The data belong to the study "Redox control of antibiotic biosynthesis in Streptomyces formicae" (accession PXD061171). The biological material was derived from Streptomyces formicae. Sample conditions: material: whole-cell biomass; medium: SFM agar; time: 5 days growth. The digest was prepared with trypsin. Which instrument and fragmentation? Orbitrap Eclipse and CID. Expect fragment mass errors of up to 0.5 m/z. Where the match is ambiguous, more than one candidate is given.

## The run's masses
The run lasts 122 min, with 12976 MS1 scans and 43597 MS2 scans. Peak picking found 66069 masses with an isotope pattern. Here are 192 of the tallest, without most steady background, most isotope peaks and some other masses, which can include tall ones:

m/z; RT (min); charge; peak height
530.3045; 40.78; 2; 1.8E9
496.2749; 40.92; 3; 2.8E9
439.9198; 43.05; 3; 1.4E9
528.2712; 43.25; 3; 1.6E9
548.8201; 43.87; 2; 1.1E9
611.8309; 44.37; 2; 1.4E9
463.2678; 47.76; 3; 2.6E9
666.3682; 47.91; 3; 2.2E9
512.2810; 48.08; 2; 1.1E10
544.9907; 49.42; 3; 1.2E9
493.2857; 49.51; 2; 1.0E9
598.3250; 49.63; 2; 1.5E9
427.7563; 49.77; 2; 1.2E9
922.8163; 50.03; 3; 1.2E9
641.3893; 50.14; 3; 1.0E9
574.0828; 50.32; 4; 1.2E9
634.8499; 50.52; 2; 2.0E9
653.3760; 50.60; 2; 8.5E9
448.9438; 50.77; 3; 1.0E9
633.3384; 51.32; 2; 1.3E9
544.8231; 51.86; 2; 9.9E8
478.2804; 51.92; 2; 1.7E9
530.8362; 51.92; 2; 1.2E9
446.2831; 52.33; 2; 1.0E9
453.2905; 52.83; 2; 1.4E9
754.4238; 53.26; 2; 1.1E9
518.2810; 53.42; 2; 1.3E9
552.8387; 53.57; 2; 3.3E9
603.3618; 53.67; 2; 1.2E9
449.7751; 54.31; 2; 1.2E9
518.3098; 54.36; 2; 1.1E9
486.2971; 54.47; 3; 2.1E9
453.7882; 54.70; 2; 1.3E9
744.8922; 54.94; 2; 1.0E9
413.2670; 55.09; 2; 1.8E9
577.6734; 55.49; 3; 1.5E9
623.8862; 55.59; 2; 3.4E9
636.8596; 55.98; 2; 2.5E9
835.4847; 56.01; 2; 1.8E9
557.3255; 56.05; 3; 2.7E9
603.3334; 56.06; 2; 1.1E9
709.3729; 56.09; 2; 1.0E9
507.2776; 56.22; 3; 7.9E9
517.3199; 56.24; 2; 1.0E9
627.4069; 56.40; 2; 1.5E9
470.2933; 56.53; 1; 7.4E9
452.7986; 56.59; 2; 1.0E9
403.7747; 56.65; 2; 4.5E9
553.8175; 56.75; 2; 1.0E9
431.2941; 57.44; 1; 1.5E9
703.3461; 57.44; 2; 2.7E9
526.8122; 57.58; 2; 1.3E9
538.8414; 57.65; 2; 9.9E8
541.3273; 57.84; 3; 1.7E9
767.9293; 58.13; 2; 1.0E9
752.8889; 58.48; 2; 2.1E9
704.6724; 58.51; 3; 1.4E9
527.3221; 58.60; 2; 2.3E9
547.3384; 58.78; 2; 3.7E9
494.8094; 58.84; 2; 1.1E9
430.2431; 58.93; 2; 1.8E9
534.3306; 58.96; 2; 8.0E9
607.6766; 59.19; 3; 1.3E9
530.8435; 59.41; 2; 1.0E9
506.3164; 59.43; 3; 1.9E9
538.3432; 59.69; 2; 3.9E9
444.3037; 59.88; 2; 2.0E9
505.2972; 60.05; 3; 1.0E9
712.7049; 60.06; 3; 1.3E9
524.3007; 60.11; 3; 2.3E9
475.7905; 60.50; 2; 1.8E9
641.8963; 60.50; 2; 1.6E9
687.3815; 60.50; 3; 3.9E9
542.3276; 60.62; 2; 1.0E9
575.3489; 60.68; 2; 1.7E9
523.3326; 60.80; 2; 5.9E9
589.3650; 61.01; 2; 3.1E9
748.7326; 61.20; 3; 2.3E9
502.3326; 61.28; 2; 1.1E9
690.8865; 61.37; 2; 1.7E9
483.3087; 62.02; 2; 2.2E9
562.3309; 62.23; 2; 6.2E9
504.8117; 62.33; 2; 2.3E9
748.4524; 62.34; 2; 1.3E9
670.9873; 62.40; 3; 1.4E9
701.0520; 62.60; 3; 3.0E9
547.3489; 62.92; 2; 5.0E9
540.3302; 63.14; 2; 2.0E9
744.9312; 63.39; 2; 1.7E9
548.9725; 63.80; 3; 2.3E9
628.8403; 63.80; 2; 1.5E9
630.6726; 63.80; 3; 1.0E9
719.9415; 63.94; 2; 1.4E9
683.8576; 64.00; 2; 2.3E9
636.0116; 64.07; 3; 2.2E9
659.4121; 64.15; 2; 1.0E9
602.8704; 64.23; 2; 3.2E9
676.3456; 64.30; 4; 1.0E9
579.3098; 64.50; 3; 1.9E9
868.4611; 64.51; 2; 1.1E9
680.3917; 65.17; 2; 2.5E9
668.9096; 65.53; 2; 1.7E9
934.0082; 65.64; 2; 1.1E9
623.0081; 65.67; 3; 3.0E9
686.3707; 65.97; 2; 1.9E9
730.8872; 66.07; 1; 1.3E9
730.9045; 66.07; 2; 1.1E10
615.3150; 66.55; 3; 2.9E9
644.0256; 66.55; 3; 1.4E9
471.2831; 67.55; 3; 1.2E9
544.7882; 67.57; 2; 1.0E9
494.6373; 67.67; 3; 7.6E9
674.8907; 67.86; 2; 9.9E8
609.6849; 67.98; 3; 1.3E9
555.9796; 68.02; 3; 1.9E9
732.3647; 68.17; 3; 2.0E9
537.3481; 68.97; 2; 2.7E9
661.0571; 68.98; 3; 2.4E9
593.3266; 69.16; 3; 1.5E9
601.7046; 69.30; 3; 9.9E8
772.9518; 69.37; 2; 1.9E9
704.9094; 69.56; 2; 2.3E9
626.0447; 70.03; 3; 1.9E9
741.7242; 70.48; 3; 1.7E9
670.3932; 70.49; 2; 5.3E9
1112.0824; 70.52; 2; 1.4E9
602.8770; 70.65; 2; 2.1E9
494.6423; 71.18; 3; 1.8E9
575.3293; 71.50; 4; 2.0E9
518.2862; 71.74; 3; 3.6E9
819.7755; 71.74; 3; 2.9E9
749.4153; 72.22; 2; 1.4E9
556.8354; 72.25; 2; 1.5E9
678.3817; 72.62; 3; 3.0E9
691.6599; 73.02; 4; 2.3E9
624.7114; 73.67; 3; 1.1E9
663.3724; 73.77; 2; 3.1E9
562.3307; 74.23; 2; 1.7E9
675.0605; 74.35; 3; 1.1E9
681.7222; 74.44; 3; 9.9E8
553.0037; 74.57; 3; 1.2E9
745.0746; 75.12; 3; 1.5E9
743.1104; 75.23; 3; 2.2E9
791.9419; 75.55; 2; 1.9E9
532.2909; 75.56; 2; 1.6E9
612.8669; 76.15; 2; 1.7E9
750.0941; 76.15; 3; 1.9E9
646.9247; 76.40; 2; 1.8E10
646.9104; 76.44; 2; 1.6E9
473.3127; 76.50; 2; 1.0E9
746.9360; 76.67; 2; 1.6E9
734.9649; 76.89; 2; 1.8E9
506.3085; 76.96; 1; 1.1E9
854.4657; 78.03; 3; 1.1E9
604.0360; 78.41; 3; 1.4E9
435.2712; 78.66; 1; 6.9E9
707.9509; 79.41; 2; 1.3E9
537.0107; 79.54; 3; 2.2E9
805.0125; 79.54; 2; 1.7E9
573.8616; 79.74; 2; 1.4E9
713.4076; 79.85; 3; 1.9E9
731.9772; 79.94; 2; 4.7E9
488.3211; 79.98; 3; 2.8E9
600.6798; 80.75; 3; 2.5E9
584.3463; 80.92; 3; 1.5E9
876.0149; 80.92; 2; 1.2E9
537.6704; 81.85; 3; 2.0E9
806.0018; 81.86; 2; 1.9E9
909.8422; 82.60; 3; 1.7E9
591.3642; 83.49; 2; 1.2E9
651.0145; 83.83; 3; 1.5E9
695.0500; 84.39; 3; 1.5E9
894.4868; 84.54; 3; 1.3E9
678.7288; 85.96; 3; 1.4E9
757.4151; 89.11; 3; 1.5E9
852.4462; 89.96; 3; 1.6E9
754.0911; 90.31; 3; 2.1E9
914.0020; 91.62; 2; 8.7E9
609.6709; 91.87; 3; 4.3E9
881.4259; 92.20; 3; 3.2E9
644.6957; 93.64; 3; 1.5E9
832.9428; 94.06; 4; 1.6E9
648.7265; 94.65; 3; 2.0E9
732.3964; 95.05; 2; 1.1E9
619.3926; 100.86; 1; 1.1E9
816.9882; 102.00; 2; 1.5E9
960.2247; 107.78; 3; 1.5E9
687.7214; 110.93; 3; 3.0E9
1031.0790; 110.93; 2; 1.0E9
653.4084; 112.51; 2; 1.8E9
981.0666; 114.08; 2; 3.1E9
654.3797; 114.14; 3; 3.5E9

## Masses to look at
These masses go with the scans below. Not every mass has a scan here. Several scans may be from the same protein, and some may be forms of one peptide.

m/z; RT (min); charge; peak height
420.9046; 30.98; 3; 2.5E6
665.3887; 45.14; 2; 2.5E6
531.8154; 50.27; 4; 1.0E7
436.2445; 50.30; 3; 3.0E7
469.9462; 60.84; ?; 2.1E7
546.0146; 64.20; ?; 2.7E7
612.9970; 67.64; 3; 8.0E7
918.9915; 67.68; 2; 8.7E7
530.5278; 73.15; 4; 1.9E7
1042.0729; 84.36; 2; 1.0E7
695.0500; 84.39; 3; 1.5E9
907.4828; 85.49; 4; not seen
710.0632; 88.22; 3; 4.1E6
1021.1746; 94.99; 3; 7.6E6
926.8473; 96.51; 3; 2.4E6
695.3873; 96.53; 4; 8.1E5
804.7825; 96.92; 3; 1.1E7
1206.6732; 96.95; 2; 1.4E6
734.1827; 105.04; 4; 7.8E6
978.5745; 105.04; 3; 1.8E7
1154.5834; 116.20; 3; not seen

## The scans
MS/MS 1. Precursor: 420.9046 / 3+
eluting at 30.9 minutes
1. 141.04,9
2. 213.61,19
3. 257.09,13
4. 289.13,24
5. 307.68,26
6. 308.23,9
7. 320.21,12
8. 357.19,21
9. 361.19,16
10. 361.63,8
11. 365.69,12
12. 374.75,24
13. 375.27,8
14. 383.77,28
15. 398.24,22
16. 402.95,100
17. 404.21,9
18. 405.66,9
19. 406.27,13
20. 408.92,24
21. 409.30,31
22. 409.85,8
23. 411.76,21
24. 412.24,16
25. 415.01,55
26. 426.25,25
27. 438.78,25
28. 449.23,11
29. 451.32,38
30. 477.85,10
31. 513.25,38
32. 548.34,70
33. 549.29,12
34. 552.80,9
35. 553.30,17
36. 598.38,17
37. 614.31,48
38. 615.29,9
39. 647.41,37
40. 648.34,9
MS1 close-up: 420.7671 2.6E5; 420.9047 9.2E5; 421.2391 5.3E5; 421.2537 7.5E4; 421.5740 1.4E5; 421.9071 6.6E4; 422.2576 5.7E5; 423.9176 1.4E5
Fragment annotation: y4²⁺ (213.61) | y5²⁺ (257.09) | y3 (289.13) | y6²⁺ (307.68) | y7²⁺ (357.19) | b5²⁺ (374.75) | b6-H2O²⁺ (409.30) | p-H2O³⁺ (415.01) | y4 (426.25) | b2 (449.23) | b7-H2O²⁺ (477.85) | y5 (513.25) | b3 (548.34) | b3 M+1 (549.29) | y6 (614.31) | y6 M+1 (615.29) | b4 (647.41) | b4 M+1 (648.34)
Putative peptide: [TMTpro]-SGVVTSHGGR (almost certain, 99%)
Source protein: 5-oxoprolinase subunit A (pxpA, A0A291Q3U2)

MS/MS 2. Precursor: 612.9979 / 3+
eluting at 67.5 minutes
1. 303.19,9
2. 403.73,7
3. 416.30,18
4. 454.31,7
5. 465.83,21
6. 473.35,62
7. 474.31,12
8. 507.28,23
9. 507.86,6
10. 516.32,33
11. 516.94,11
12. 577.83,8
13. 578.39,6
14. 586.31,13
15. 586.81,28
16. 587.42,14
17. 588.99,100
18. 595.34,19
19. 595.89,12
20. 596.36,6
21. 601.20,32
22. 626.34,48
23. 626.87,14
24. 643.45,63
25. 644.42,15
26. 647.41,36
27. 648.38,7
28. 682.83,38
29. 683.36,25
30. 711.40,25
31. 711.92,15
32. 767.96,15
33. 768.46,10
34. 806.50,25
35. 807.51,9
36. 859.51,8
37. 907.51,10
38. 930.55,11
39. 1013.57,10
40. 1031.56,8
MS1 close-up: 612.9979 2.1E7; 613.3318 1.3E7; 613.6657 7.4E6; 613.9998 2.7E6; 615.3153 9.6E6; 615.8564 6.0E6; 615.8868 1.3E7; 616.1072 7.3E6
Fragment annotation: y2 (303.19) | y7²⁺ (403.73) | y3 (416.30) | y8²⁺ (454.31) | b7²⁺ (465.83) | y4 (473.35) | y4 M+1 (474.31) | b8-H2O²⁺ (507.28) | b8²⁺ (516.32) | y5 (586.31) | y11-H2O²⁺ (586.81) | b9-H2O²⁺ (588.99) | y11²⁺ (595.89) | b10²⁺ (626.34) | y6 (643.45) | y6 M+1 (644.42) | b4 (647.41) | b4 M+1 (648.38) | b11²⁺ (682.83) | b12²⁺ (711.40) | b13²⁺ (767.96) | y7 (806.50) | y7 M+1 (807.51) | b6 (859.51) | y8 (907.51) | b7 (930.55) | b8-H2O (1013.57) | b8 (1031.56)
Putative peptide: [TMTpro]-VAGDPDATYGLGLQR (almost certain, 99%)
Source protein: D-alanyl-D-alanine carboxypeptidase (KY5_7901, A0A291QMI9)

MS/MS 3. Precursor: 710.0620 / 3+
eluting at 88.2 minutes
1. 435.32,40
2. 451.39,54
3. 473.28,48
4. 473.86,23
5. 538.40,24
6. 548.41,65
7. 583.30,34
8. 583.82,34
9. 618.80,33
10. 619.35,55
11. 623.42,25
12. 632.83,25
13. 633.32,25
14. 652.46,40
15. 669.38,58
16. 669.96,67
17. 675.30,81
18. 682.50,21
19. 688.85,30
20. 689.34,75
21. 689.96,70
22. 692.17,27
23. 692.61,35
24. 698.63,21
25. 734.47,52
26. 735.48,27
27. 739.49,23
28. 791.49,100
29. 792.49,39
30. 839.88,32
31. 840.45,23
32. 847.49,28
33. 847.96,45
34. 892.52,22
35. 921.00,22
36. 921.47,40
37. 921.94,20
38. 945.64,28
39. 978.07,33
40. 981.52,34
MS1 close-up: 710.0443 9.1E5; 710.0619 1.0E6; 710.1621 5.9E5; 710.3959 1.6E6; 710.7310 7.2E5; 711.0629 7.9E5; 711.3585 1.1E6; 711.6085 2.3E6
Fragment annotation: y3 (435.32) | y4 (548.41) | b9²⁺ (583.30) | b10²⁺ (618.80) | b11²⁺ (669.38) | y6 (734.47) | y6 M+1 (735.48) | y7 (791.49) | y7 M+1 (792.49) | y8 (892.52) | b16²⁺ (921.47) | b7 (945.64)
Putative peptide: [TMTpro]-IAGNTIAYGATGGELFLR (highly likely, 90%)
Source protein: Glutamate synthase [NADPH] large chain (KY5_2001c, A0A291Q5M9)

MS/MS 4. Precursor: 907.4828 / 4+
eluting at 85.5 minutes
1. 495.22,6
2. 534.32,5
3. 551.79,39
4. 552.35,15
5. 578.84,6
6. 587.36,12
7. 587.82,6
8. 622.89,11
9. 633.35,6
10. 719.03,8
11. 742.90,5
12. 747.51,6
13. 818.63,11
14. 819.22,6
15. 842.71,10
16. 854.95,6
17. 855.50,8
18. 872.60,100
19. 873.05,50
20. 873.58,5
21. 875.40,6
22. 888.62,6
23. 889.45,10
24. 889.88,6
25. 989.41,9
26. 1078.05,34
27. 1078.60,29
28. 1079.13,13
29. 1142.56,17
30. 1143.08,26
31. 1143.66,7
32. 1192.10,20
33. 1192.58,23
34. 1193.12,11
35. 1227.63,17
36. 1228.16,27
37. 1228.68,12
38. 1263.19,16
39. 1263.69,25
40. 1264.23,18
Fragment annotation: b2 (534.32) | b8²⁺ (551.79) | b9²⁺ (587.36) | b10²⁺ (622.89) | b3 (633.35) | y9²⁺ (742.90) | b4 (747.51) | b6 (875.40) | b7 (989.41) | y15²⁺ (1078.05) | y16²⁺ (1143.08) | y17²⁺ (1192.58) | y18²⁺ or b10-NH3 (1227.63) | y19²⁺ (1263.19)
Putative peptide: [TMTpro]-DNVNAGNLAAVEPLDETDK[TMTpro]QWLHDVVR (highly likely, 90%)
Source protein: Glutamate synthase [NADPH] large chain (KY5_2001c, A0A291Q5M9)

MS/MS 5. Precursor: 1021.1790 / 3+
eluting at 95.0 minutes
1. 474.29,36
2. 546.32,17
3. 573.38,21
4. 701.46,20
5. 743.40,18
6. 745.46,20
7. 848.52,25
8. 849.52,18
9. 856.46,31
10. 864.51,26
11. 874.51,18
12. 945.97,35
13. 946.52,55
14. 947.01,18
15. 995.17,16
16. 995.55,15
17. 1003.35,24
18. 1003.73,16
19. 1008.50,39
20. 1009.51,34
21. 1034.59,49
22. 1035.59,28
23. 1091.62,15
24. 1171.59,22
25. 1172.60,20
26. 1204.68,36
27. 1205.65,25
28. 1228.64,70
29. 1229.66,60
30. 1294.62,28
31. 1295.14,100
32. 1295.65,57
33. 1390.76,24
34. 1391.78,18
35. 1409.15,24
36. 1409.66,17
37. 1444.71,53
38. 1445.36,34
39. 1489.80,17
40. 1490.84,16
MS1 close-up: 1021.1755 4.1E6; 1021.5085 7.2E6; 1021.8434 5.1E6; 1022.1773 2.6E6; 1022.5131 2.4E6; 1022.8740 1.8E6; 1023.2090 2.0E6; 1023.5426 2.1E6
Fragment annotation: y4 (474.29) | b8²⁺ (546.32) | y5 (573.38) | y6 (701.46) | b12²⁺ (745.46) | y7 (848.52) | y7 M+1 (849.52) | b5 (864.51) | b16²⁺ (945.97) | y8 (1008.50) | b7 (1034.59) | b7 M+1 (1035.59) | b8 (1091.62) | y9 (1171.59) | y9 M+1 (1172.60) | b9 (1204.68) | b9 M+1 (1205.65) | y10 (1228.64) | y10 M+1 (1229.66) | b21²⁺ (1294.62) | b11 (1390.76) | b11 M+1 (1391.78) | b23²⁺ (1409.15) | b12 (1489.80) | b12 M+1 (1490.84)
Putative peptide: [TMTpro]-SETLEGLGLGEVESQGYC[Carbamidomethyl]FQVDLAR (almost certain, 99%)
Source protein: Dolichol-phosphate mannosyltransferase in lipid-linked oligosaccharide synthesis cluster (KY5_1165c, A0A291Q3T4)

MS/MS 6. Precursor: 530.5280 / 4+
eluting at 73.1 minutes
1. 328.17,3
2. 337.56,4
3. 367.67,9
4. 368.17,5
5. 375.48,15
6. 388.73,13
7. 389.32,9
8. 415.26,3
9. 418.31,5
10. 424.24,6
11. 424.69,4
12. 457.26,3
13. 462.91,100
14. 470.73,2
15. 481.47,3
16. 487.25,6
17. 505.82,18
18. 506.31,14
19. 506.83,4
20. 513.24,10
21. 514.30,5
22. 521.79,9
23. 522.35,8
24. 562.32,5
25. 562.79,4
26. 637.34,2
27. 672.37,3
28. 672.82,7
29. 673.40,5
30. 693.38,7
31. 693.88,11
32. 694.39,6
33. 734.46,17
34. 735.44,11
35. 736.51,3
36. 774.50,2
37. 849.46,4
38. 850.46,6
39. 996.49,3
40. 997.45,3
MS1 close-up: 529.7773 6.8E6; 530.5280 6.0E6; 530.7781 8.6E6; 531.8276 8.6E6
Fragment annotation: y6²⁺ (367.67) | b7³⁺ (375.48) | b4²⁺ (388.73) | b9³⁺ (462.91) | b6²⁺ (505.82) | y4 (522.35) | y5 (637.34) | y11²⁺ (672.37) | b9²⁺ (693.38) | y6 (734.46) | y7 (849.46) | y8 (996.49)
Putative peptide: [TMTpro]-REGEPHLFDPDTVFR (almost certain, 99%)
Source protein: Glutamate synthase [NADPH] large chain (KY5_2001c, A0A291Q5M9)

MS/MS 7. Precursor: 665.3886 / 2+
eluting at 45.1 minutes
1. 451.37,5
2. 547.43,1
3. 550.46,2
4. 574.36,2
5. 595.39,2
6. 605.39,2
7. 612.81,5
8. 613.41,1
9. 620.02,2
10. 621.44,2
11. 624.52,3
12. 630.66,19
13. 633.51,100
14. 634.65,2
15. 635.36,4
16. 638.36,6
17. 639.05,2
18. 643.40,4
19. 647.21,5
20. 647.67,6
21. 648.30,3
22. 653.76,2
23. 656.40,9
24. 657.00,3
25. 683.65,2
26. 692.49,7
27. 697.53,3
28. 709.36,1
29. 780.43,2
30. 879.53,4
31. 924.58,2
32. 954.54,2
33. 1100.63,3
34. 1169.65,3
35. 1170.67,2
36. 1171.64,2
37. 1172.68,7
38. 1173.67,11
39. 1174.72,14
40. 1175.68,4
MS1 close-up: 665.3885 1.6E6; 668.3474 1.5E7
Fragment annotation: y1 (451.37) | y2 (550.46) | y3 (621.44) | b3 (638.36) | p-H2O²⁺ (656.40) | y4 (692.49) | b4 (709.36) | b5 (780.43) | b6 (879.53)
Putative peptide: [TMTpro]-AM[Oxidation]DAAVK[TMTpro] (highly likely, 90%)
Source protein: D-alanyl-D-alanine carboxypeptidase (KY5_7901, A0A291QMI9)

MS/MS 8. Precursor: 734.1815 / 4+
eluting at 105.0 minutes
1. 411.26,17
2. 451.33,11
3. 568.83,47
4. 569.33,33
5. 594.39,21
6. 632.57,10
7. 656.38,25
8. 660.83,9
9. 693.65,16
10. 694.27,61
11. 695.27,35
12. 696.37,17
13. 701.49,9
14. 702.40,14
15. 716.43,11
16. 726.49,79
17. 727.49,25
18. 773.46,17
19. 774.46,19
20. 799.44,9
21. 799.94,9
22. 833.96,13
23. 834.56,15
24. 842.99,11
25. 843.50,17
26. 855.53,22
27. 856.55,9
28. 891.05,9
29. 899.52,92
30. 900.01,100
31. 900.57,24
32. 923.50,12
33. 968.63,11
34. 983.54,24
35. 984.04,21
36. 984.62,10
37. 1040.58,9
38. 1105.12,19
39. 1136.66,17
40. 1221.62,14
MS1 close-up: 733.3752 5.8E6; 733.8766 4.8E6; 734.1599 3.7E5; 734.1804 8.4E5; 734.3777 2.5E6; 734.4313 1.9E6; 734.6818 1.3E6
Fragment annotation: y10²⁺ (569.33) | b10²⁺ (694.27) | y6 (726.49) | y6 M+1 (727.49) | y14²⁺ (774.46) | b12²⁺ (799.44) | b13-H2O²⁺ (833.96) | b13²⁺ or y15-H2O²⁺ (842.99) | y7 (855.53) | y7 M+1 (856.55) | b14²⁺ (900.01) | y8 (968.63) | b16²⁺ (983.54) | b17²⁺ (1040.58) | b18²⁺ (1105.12) | y10 (1136.66)
Putative peptide: [TMTpro]-TLDVLAQADRPLSLPALEPLVELR (highly likely, 90%)
Source protein: DNA 3'-5' helicase (KY5_5947c, A0A291QHP7)

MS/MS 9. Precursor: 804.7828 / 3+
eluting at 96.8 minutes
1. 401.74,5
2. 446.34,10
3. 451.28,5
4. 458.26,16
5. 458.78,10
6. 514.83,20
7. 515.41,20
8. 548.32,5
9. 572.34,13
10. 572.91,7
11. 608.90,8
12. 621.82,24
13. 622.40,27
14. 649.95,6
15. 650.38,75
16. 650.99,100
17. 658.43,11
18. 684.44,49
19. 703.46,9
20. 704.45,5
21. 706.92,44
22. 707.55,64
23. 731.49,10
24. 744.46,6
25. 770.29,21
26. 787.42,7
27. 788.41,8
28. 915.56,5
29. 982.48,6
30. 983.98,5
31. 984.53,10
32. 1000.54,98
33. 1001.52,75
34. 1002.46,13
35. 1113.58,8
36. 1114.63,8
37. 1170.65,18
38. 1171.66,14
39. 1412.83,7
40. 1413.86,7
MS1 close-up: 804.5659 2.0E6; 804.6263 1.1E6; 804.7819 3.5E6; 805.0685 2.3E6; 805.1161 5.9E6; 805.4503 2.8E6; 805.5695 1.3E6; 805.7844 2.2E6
Fragment annotation: b5²⁺ (401.74) | y4 (446.34) | b6²⁺ (458.26) | b7²⁺ (514.83) | y11-H2O²⁺ (548.32) | b8²⁺ (572.34) | b9²⁺ (621.82) | b10²⁺ (650.38) | b4 (703.46) | b11²⁺ (706.92) | y7 (731.49) | y8 (788.41) | b6 (915.56) | y10-H2O (982.48) | b17²⁺ (984.53) | y10 (1000.54) | y10 M+1 (1001.52) | y11 (1113.58) | y12 (1170.65) | y12 M+1 (1171.66) | b11 (1412.83) | b11 M+1 (1413.86)
Putative peptide: [TMTpro]-SPDVVLLDVGLPDGDAVGTLR (highly likely, 90%)
Source protein: Putative two-component system response regulator (KY5_6664, A0A291QJD3)

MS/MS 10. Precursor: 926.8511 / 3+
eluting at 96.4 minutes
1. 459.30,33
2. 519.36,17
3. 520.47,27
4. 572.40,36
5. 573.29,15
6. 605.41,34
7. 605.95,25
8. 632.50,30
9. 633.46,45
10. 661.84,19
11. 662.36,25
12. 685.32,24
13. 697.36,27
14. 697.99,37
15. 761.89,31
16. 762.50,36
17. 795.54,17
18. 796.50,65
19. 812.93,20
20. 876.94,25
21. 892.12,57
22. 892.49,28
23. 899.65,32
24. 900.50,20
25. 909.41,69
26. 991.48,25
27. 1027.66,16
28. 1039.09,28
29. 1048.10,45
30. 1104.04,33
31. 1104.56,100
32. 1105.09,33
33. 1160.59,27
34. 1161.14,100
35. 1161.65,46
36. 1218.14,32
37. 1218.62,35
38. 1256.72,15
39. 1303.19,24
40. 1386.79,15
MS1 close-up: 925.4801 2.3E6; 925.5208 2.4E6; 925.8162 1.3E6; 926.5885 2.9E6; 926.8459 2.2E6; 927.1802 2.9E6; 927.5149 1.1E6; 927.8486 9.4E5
Fragment annotation: y4 (459.30) | b7²⁺ (520.47) | y5 (572.40) | y5 M+1 (573.29) | b9²⁺ (605.41) | b10²⁺ (662.36) | y6 (685.32) | b11²⁺ (697.36) | b12²⁺ (761.89) | b14²⁺ (876.94) | b6-H2O (892.49) | y8 (899.65) | y8 M+1 (900.50) | b16²⁺ (991.48) | y9 (1027.66) | b18²⁺ (1104.56) | b20²⁺ (1218.14) | y11 (1256.72) | b22²⁺ (1303.19)
Putative peptide: [TMTpro]-HAGGPWELGLAETQQTLLLNGLR (highly likely, 90%)
Source protein: Glutamate synthase [NADPH] large chain (KY5_2001c, A0A291Q5M9)

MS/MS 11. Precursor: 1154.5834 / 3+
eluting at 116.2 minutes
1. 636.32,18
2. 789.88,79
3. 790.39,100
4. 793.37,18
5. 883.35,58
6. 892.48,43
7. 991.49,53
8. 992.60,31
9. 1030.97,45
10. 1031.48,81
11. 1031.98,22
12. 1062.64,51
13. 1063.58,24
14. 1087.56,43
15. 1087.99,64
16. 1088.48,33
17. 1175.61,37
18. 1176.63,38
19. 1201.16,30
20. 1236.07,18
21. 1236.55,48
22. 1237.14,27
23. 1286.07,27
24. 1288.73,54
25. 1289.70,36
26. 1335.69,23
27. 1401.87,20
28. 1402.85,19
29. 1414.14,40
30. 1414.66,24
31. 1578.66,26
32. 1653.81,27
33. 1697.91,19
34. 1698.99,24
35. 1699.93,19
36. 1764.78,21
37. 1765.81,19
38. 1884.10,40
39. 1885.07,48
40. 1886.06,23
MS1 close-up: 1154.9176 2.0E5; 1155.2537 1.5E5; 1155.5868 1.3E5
Fragment annotation: b3 (636.32) | b12²⁺ (789.88) | y7 (793.37) | b13²⁺ (883.35) | y8 (892.48) | y9 (991.49) | y9 M+1 (992.60) | b16²⁺ (1030.97) | y10 (1062.64) | y10 M+1 (1063.58) | b17²⁺ (1087.99) | y11 (1175.61) | b8 (1176.63) | y22²⁺ (1201.16) | b20²⁺ (1236.55) | b21²⁺ (1286.07) | y12 (1288.73) | y12 M+1 (1289.70) | y13 (1401.87) | y13 M+1 (1402.85) | y26²⁺ (1414.14) | b12 (1578.66) | y16 (1697.91) | y16 M+1 (1698.99) | b13 (1764.78) | b13 M+1 (1765.81) | y17 (1884.10) | y17 M+1 (1885.07)
Putative peptide: [TMTpro]-SEDRPGDDAESDWPAQILLAVVETVSTTR (highly likely, 90%)
Source protein: Putative restriction endonuclease domain-containing protein (KY5_4164, A0A291QC35)

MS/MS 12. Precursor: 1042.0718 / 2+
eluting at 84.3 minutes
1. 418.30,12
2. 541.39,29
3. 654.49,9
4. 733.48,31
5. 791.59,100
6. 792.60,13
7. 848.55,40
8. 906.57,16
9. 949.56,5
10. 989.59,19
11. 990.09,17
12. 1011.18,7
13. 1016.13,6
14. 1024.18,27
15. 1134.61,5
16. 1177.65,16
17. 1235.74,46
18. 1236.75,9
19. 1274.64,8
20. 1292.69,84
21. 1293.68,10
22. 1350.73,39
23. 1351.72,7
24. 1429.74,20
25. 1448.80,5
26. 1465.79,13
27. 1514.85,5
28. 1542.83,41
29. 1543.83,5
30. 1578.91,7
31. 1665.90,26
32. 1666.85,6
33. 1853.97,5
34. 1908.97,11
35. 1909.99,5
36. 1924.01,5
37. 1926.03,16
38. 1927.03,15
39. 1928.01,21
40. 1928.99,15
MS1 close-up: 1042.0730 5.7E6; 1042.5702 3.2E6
Fragment annotation: b1 (418.30) | y5 (541.39) | y6 (654.49) | b4 (733.48) | y7 (791.59) | y7 M+1 (792.60) | b5 (848.55) | y8 (906.57) | b6 (949.56) | y10 (1134.61) | b8 (1177.65) | y11 (1235.74) | y11 M+1 (1236.75) | b9-H2O (1274.64) | b9 (1292.69) | b9 M+1 (1293.68) | y12 (1350.73) | y12 M+1 (1351.72) | b10 (1429.74) | y13-NH3 (1448.80) | y13 (1465.79) | a11 (1514.85) | b11 (1542.83) | b11 M+1 (1543.83) | y14 (1578.91) | y15 (1665.90) | y15 M+1 (1666.85) | b15 (1908.97) | b15 M+1 (1909.99)
Putative peptide: [TMTpro]-LSLDDTVEDHLPGLVR (almost certain, 99%)
Source protein: D-alanyl-D-alanine carboxypeptidase (KY5_7901, A0A291QMI9)

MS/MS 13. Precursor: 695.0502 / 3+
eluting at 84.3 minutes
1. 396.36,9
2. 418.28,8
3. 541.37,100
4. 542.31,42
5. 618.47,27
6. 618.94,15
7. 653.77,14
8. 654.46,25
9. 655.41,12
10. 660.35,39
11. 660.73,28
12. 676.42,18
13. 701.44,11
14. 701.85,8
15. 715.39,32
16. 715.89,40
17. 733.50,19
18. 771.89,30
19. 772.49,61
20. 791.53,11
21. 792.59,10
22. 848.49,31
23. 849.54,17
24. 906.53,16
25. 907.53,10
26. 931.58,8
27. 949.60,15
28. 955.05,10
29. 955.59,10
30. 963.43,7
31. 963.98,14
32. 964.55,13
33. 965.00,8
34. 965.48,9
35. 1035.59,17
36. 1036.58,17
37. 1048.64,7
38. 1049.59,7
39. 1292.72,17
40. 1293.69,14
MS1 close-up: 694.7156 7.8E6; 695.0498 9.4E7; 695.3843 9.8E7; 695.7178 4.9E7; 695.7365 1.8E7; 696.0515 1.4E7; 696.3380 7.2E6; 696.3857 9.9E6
Same neutral mass as scan 12, at another charge and at about the same time. Shared peaks include scan 12's b1, b5, b6, b9, y5, y6, y7 and y8.
Fragment annotation: y7²⁺ (396.36) | b1 (418.28) | y5 (541.37) | y5 M+1 (542.31) | b3 or y11²⁺ (618.47) | y6 (654.46) | y6 M+1 (655.41) | b10²⁺ (715.39) | b4 or y13²⁺ (733.50) | b11²⁺ (771.89) | y7 (791.53) | b5 (848.49) | b5 M+1 (849.54) | y8 (906.53) | y8 M+1 (907.53) | b6-H2O (931.58) | b6 (949.60) | b15²⁺ (955.05) | y9 (1035.59) | b7 (1048.64) | b9 (1292.72) | b9 M+1 (1293.69)
Putative peptide: [TMTpro]-LSLDDTVEDHLPGLVR (almost certain, 99%)
Source protein: D-alanyl-D-alanine carboxypeptidase (KY5_7901, A0A291QMI9)

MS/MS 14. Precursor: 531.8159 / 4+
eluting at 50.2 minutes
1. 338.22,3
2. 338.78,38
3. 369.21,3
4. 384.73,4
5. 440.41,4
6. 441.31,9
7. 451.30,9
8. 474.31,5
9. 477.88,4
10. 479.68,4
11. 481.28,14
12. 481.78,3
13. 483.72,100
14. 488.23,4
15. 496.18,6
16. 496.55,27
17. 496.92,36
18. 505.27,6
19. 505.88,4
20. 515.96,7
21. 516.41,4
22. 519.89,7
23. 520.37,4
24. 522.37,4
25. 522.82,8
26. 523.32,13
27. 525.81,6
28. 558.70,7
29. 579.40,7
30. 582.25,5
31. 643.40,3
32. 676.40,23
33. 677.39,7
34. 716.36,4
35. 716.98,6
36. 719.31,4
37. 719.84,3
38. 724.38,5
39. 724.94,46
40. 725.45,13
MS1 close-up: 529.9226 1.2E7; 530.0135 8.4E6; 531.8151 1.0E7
Fragment annotation: y4²⁺ (338.78) | y1 (451.30) | b3²⁺ (481.28) | b7³⁺ (483.72) | y2 (522.37) | y3 (579.40) | y4 (676.40) | y4 M+1 (677.39) | b7²⁺ (724.94)
Putative peptide: [TMTpro]-SHK[TMTpro]PNFEPGAK[TMTpro] (almost certain, 99%)
Source protein: D-alanyl-D-alanine carboxypeptidase (KY5_7901, A0A291QMI9)

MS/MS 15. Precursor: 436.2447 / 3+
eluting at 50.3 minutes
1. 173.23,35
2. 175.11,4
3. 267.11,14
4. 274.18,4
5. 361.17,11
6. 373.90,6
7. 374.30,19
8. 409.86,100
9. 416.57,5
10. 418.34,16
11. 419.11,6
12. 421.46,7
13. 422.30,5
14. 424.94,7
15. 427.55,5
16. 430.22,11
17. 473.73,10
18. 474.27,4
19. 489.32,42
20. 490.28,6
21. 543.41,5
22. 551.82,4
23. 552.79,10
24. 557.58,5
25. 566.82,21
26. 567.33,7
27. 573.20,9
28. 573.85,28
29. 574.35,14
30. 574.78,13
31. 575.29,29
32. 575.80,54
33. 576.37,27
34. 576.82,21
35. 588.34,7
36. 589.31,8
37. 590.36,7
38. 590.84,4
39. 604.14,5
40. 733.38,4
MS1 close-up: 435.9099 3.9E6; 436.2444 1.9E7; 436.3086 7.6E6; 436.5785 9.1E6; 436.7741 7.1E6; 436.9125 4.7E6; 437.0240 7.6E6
Fragment annotation: y1 (175.11) | y2 (361.17) | b4²⁺ (409.86) | b1 (418.34) | b5²⁺ (473.73) | y3 (489.32) | y3 M+1 (490.28) | b6²⁺ (566.82) | b2 (574.35) | y5 (733.38)
Putative peptide: [TMTpro]-LREDQWR (almost certain, 99%)
Source protein: DNA 3'-5' helicase (KY5_5947c, A0A291QHP7)

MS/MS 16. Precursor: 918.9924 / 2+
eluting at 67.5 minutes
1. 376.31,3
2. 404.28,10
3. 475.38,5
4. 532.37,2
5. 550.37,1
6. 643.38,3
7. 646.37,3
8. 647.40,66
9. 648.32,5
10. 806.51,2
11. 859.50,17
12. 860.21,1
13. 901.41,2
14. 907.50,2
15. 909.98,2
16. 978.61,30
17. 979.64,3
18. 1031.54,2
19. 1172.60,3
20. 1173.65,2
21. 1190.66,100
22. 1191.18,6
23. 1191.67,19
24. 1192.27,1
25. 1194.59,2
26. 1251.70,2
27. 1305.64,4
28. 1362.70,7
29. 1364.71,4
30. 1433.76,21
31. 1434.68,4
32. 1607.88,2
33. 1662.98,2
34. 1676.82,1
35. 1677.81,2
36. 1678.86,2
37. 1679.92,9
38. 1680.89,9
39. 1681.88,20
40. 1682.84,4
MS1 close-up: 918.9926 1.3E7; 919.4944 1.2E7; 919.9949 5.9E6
The same neutral mass as scan 2, at another charge and at about the same time. Recurring here: scan 2's b4, b6, b8, y6, y7 and y8.
Fragment annotation: a1 (376.31) | b1 (404.28) | b2 (475.38) | b3 (532.37) | y6 (643.38) | b4 (647.40) | b4 M+1 (648.32) | y7 (806.51) | b6 (859.50) | y8 (907.50) | p-H2O²⁺ (909.98) | y9 (978.61) | y9 M+1 (979.64) | b8 (1031.54) | y11-H2O (1172.60) | y11 (1190.66) | b9 (1194.59) | b10 (1251.70) | y12 (1305.64) | y13 (1362.70) | b11 (1364.71) | y14 (1433.76) | y14 M+1 (1434.68) | b14 (1662.98)
Putative peptide: [TMTpro]-VAGDPDATYGLGLQR (almost certain, 99%)
Source protein: D-alanyl-D-alanine carboxypeptidase (KY5_7901, A0A291QMI9)

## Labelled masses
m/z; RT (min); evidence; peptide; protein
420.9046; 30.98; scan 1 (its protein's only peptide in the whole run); [TMTpro]-SGVVTSHGGR; pxpA (rests on one peptide)
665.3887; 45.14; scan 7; [TMTpro]-AM[Oxidation]DAAVK[TMTpro]; D-alanyl-D-alanine carboxypeptidase (A0A291QMI9)
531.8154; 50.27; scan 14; [TMTpro]-SHK[TMTpro]PNFEPGAK[TMTpro]; D-alanyl-D-alanine carboxypeptidase (A0A291QMI9)
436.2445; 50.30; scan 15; [TMTpro]-LREDQWR; DNA 3'-5' helicase (A0A291QHP7)
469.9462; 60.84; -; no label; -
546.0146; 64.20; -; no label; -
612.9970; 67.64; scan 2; [TMTpro]-VAGDPDATYGLGLQR; D-alanyl-D-alanine carboxypeptidase (A0A291QMI9)
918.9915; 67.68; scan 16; [TMTpro]-VAGDPDATYGLGLQR; D-alanyl-D-alanine carboxypeptidase (A0A291QMI9)
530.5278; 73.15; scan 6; [TMTpro]-REGEPHLFDPDTVFR; Glutamate synthase [NADPH] large chain (A0A291Q5M9)
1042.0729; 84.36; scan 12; [TMTpro]-LSLDDTVEDHLPGLVR; D-alanyl-D-alanine carboxypeptidase (A0A291QMI9)
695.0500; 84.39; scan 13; [TMTpro]-LSLDDTVEDHLPGLVR; D-alanyl-D-alanine carboxypeptidase (A0A291QMI9)
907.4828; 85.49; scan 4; [TMTpro]-DNVNAGNLAAVEPLDETDK[TMTpro]QWLHDVVR; Glutamate synthase [NADPH] large chain (A0A291Q5M9)
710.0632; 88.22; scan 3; [TMTpro]-IAGNTIAYGATGGELFLR; Glutamate synthase [NADPH] large chain (A0A291Q5M9)
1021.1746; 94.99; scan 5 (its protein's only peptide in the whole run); [TMTpro]-SETLEGLGLGEVESQGYC[Carbamidomethyl]FQVDLAR; Dolichol-phosphate mannosyltransferase in lipid-linked oligosaccharide synthesis cluster (A0A291Q3T4) (rests on one peptide)
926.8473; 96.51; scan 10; [TMTpro]-HAGGPWELGLAETQQTLLLNGLR; Glutamate synthase [NADPH] large chain (A0A291Q5M9)
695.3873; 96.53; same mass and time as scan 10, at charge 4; [TMTpro]-HAGGPWELGLAETQQTLLLNGLR; Glutamate synthase [NADPH] large chain (A0A291Q5M9)
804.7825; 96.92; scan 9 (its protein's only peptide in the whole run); [TMTpro]-SPDVVLLDVGLPDGDAVGTLR; Putative two-component system response regulator (A0A291QJD3) (rests on one peptide)
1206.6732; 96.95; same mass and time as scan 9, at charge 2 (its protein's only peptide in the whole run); [TMTpro]-SPDVVLLDVGLPDGDAVGTLR; Putative two-component system response regulator (A0A291QJD3) (rests on one peptide)
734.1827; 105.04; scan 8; [TMTpro]-TLDVLAQADRPLSLPALEPLVELR; DNA 3'-5' helicase (A0A291QHP7)
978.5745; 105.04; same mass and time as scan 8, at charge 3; [TMTpro]-TLDVLAQADRPLSLPALEPLVELR; DNA 3'-5' helicase (A0A291QHP7)
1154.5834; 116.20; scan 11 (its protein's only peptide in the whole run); [TMTpro]-SEDRPGDDAESDWPAQILLAVVETVSTTR; Putative restriction endonuclease domain-containing protein (A0A291QC35) (rests on one peptide)

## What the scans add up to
- Scans 2, 7, 12, 13, 14 and 16: 4 peptides of D-alanyl-D-alanine carboxypeptidase (KY5_7901, A0A291QMI9). These scans cover residues 47-53, 114-129, 188-198 and 316-330 of its 387 residues.
- Scans 3, 4, 6 and 10: 4 peptides of Glutamate synthase [NADPH] large chain (KY5_2001c, A0A291Q5M9). These scans cover residues 810-824, 1066-1088, 1355-1372 and 1433-1459 of its 1523 residues.
- Scans 8 and 15: 2 peptides of DNA 3'-5' helicase (KY5_5947c, A0A291QHP7). These scans cover residues 36-42 and 388-411 of its 729 residues.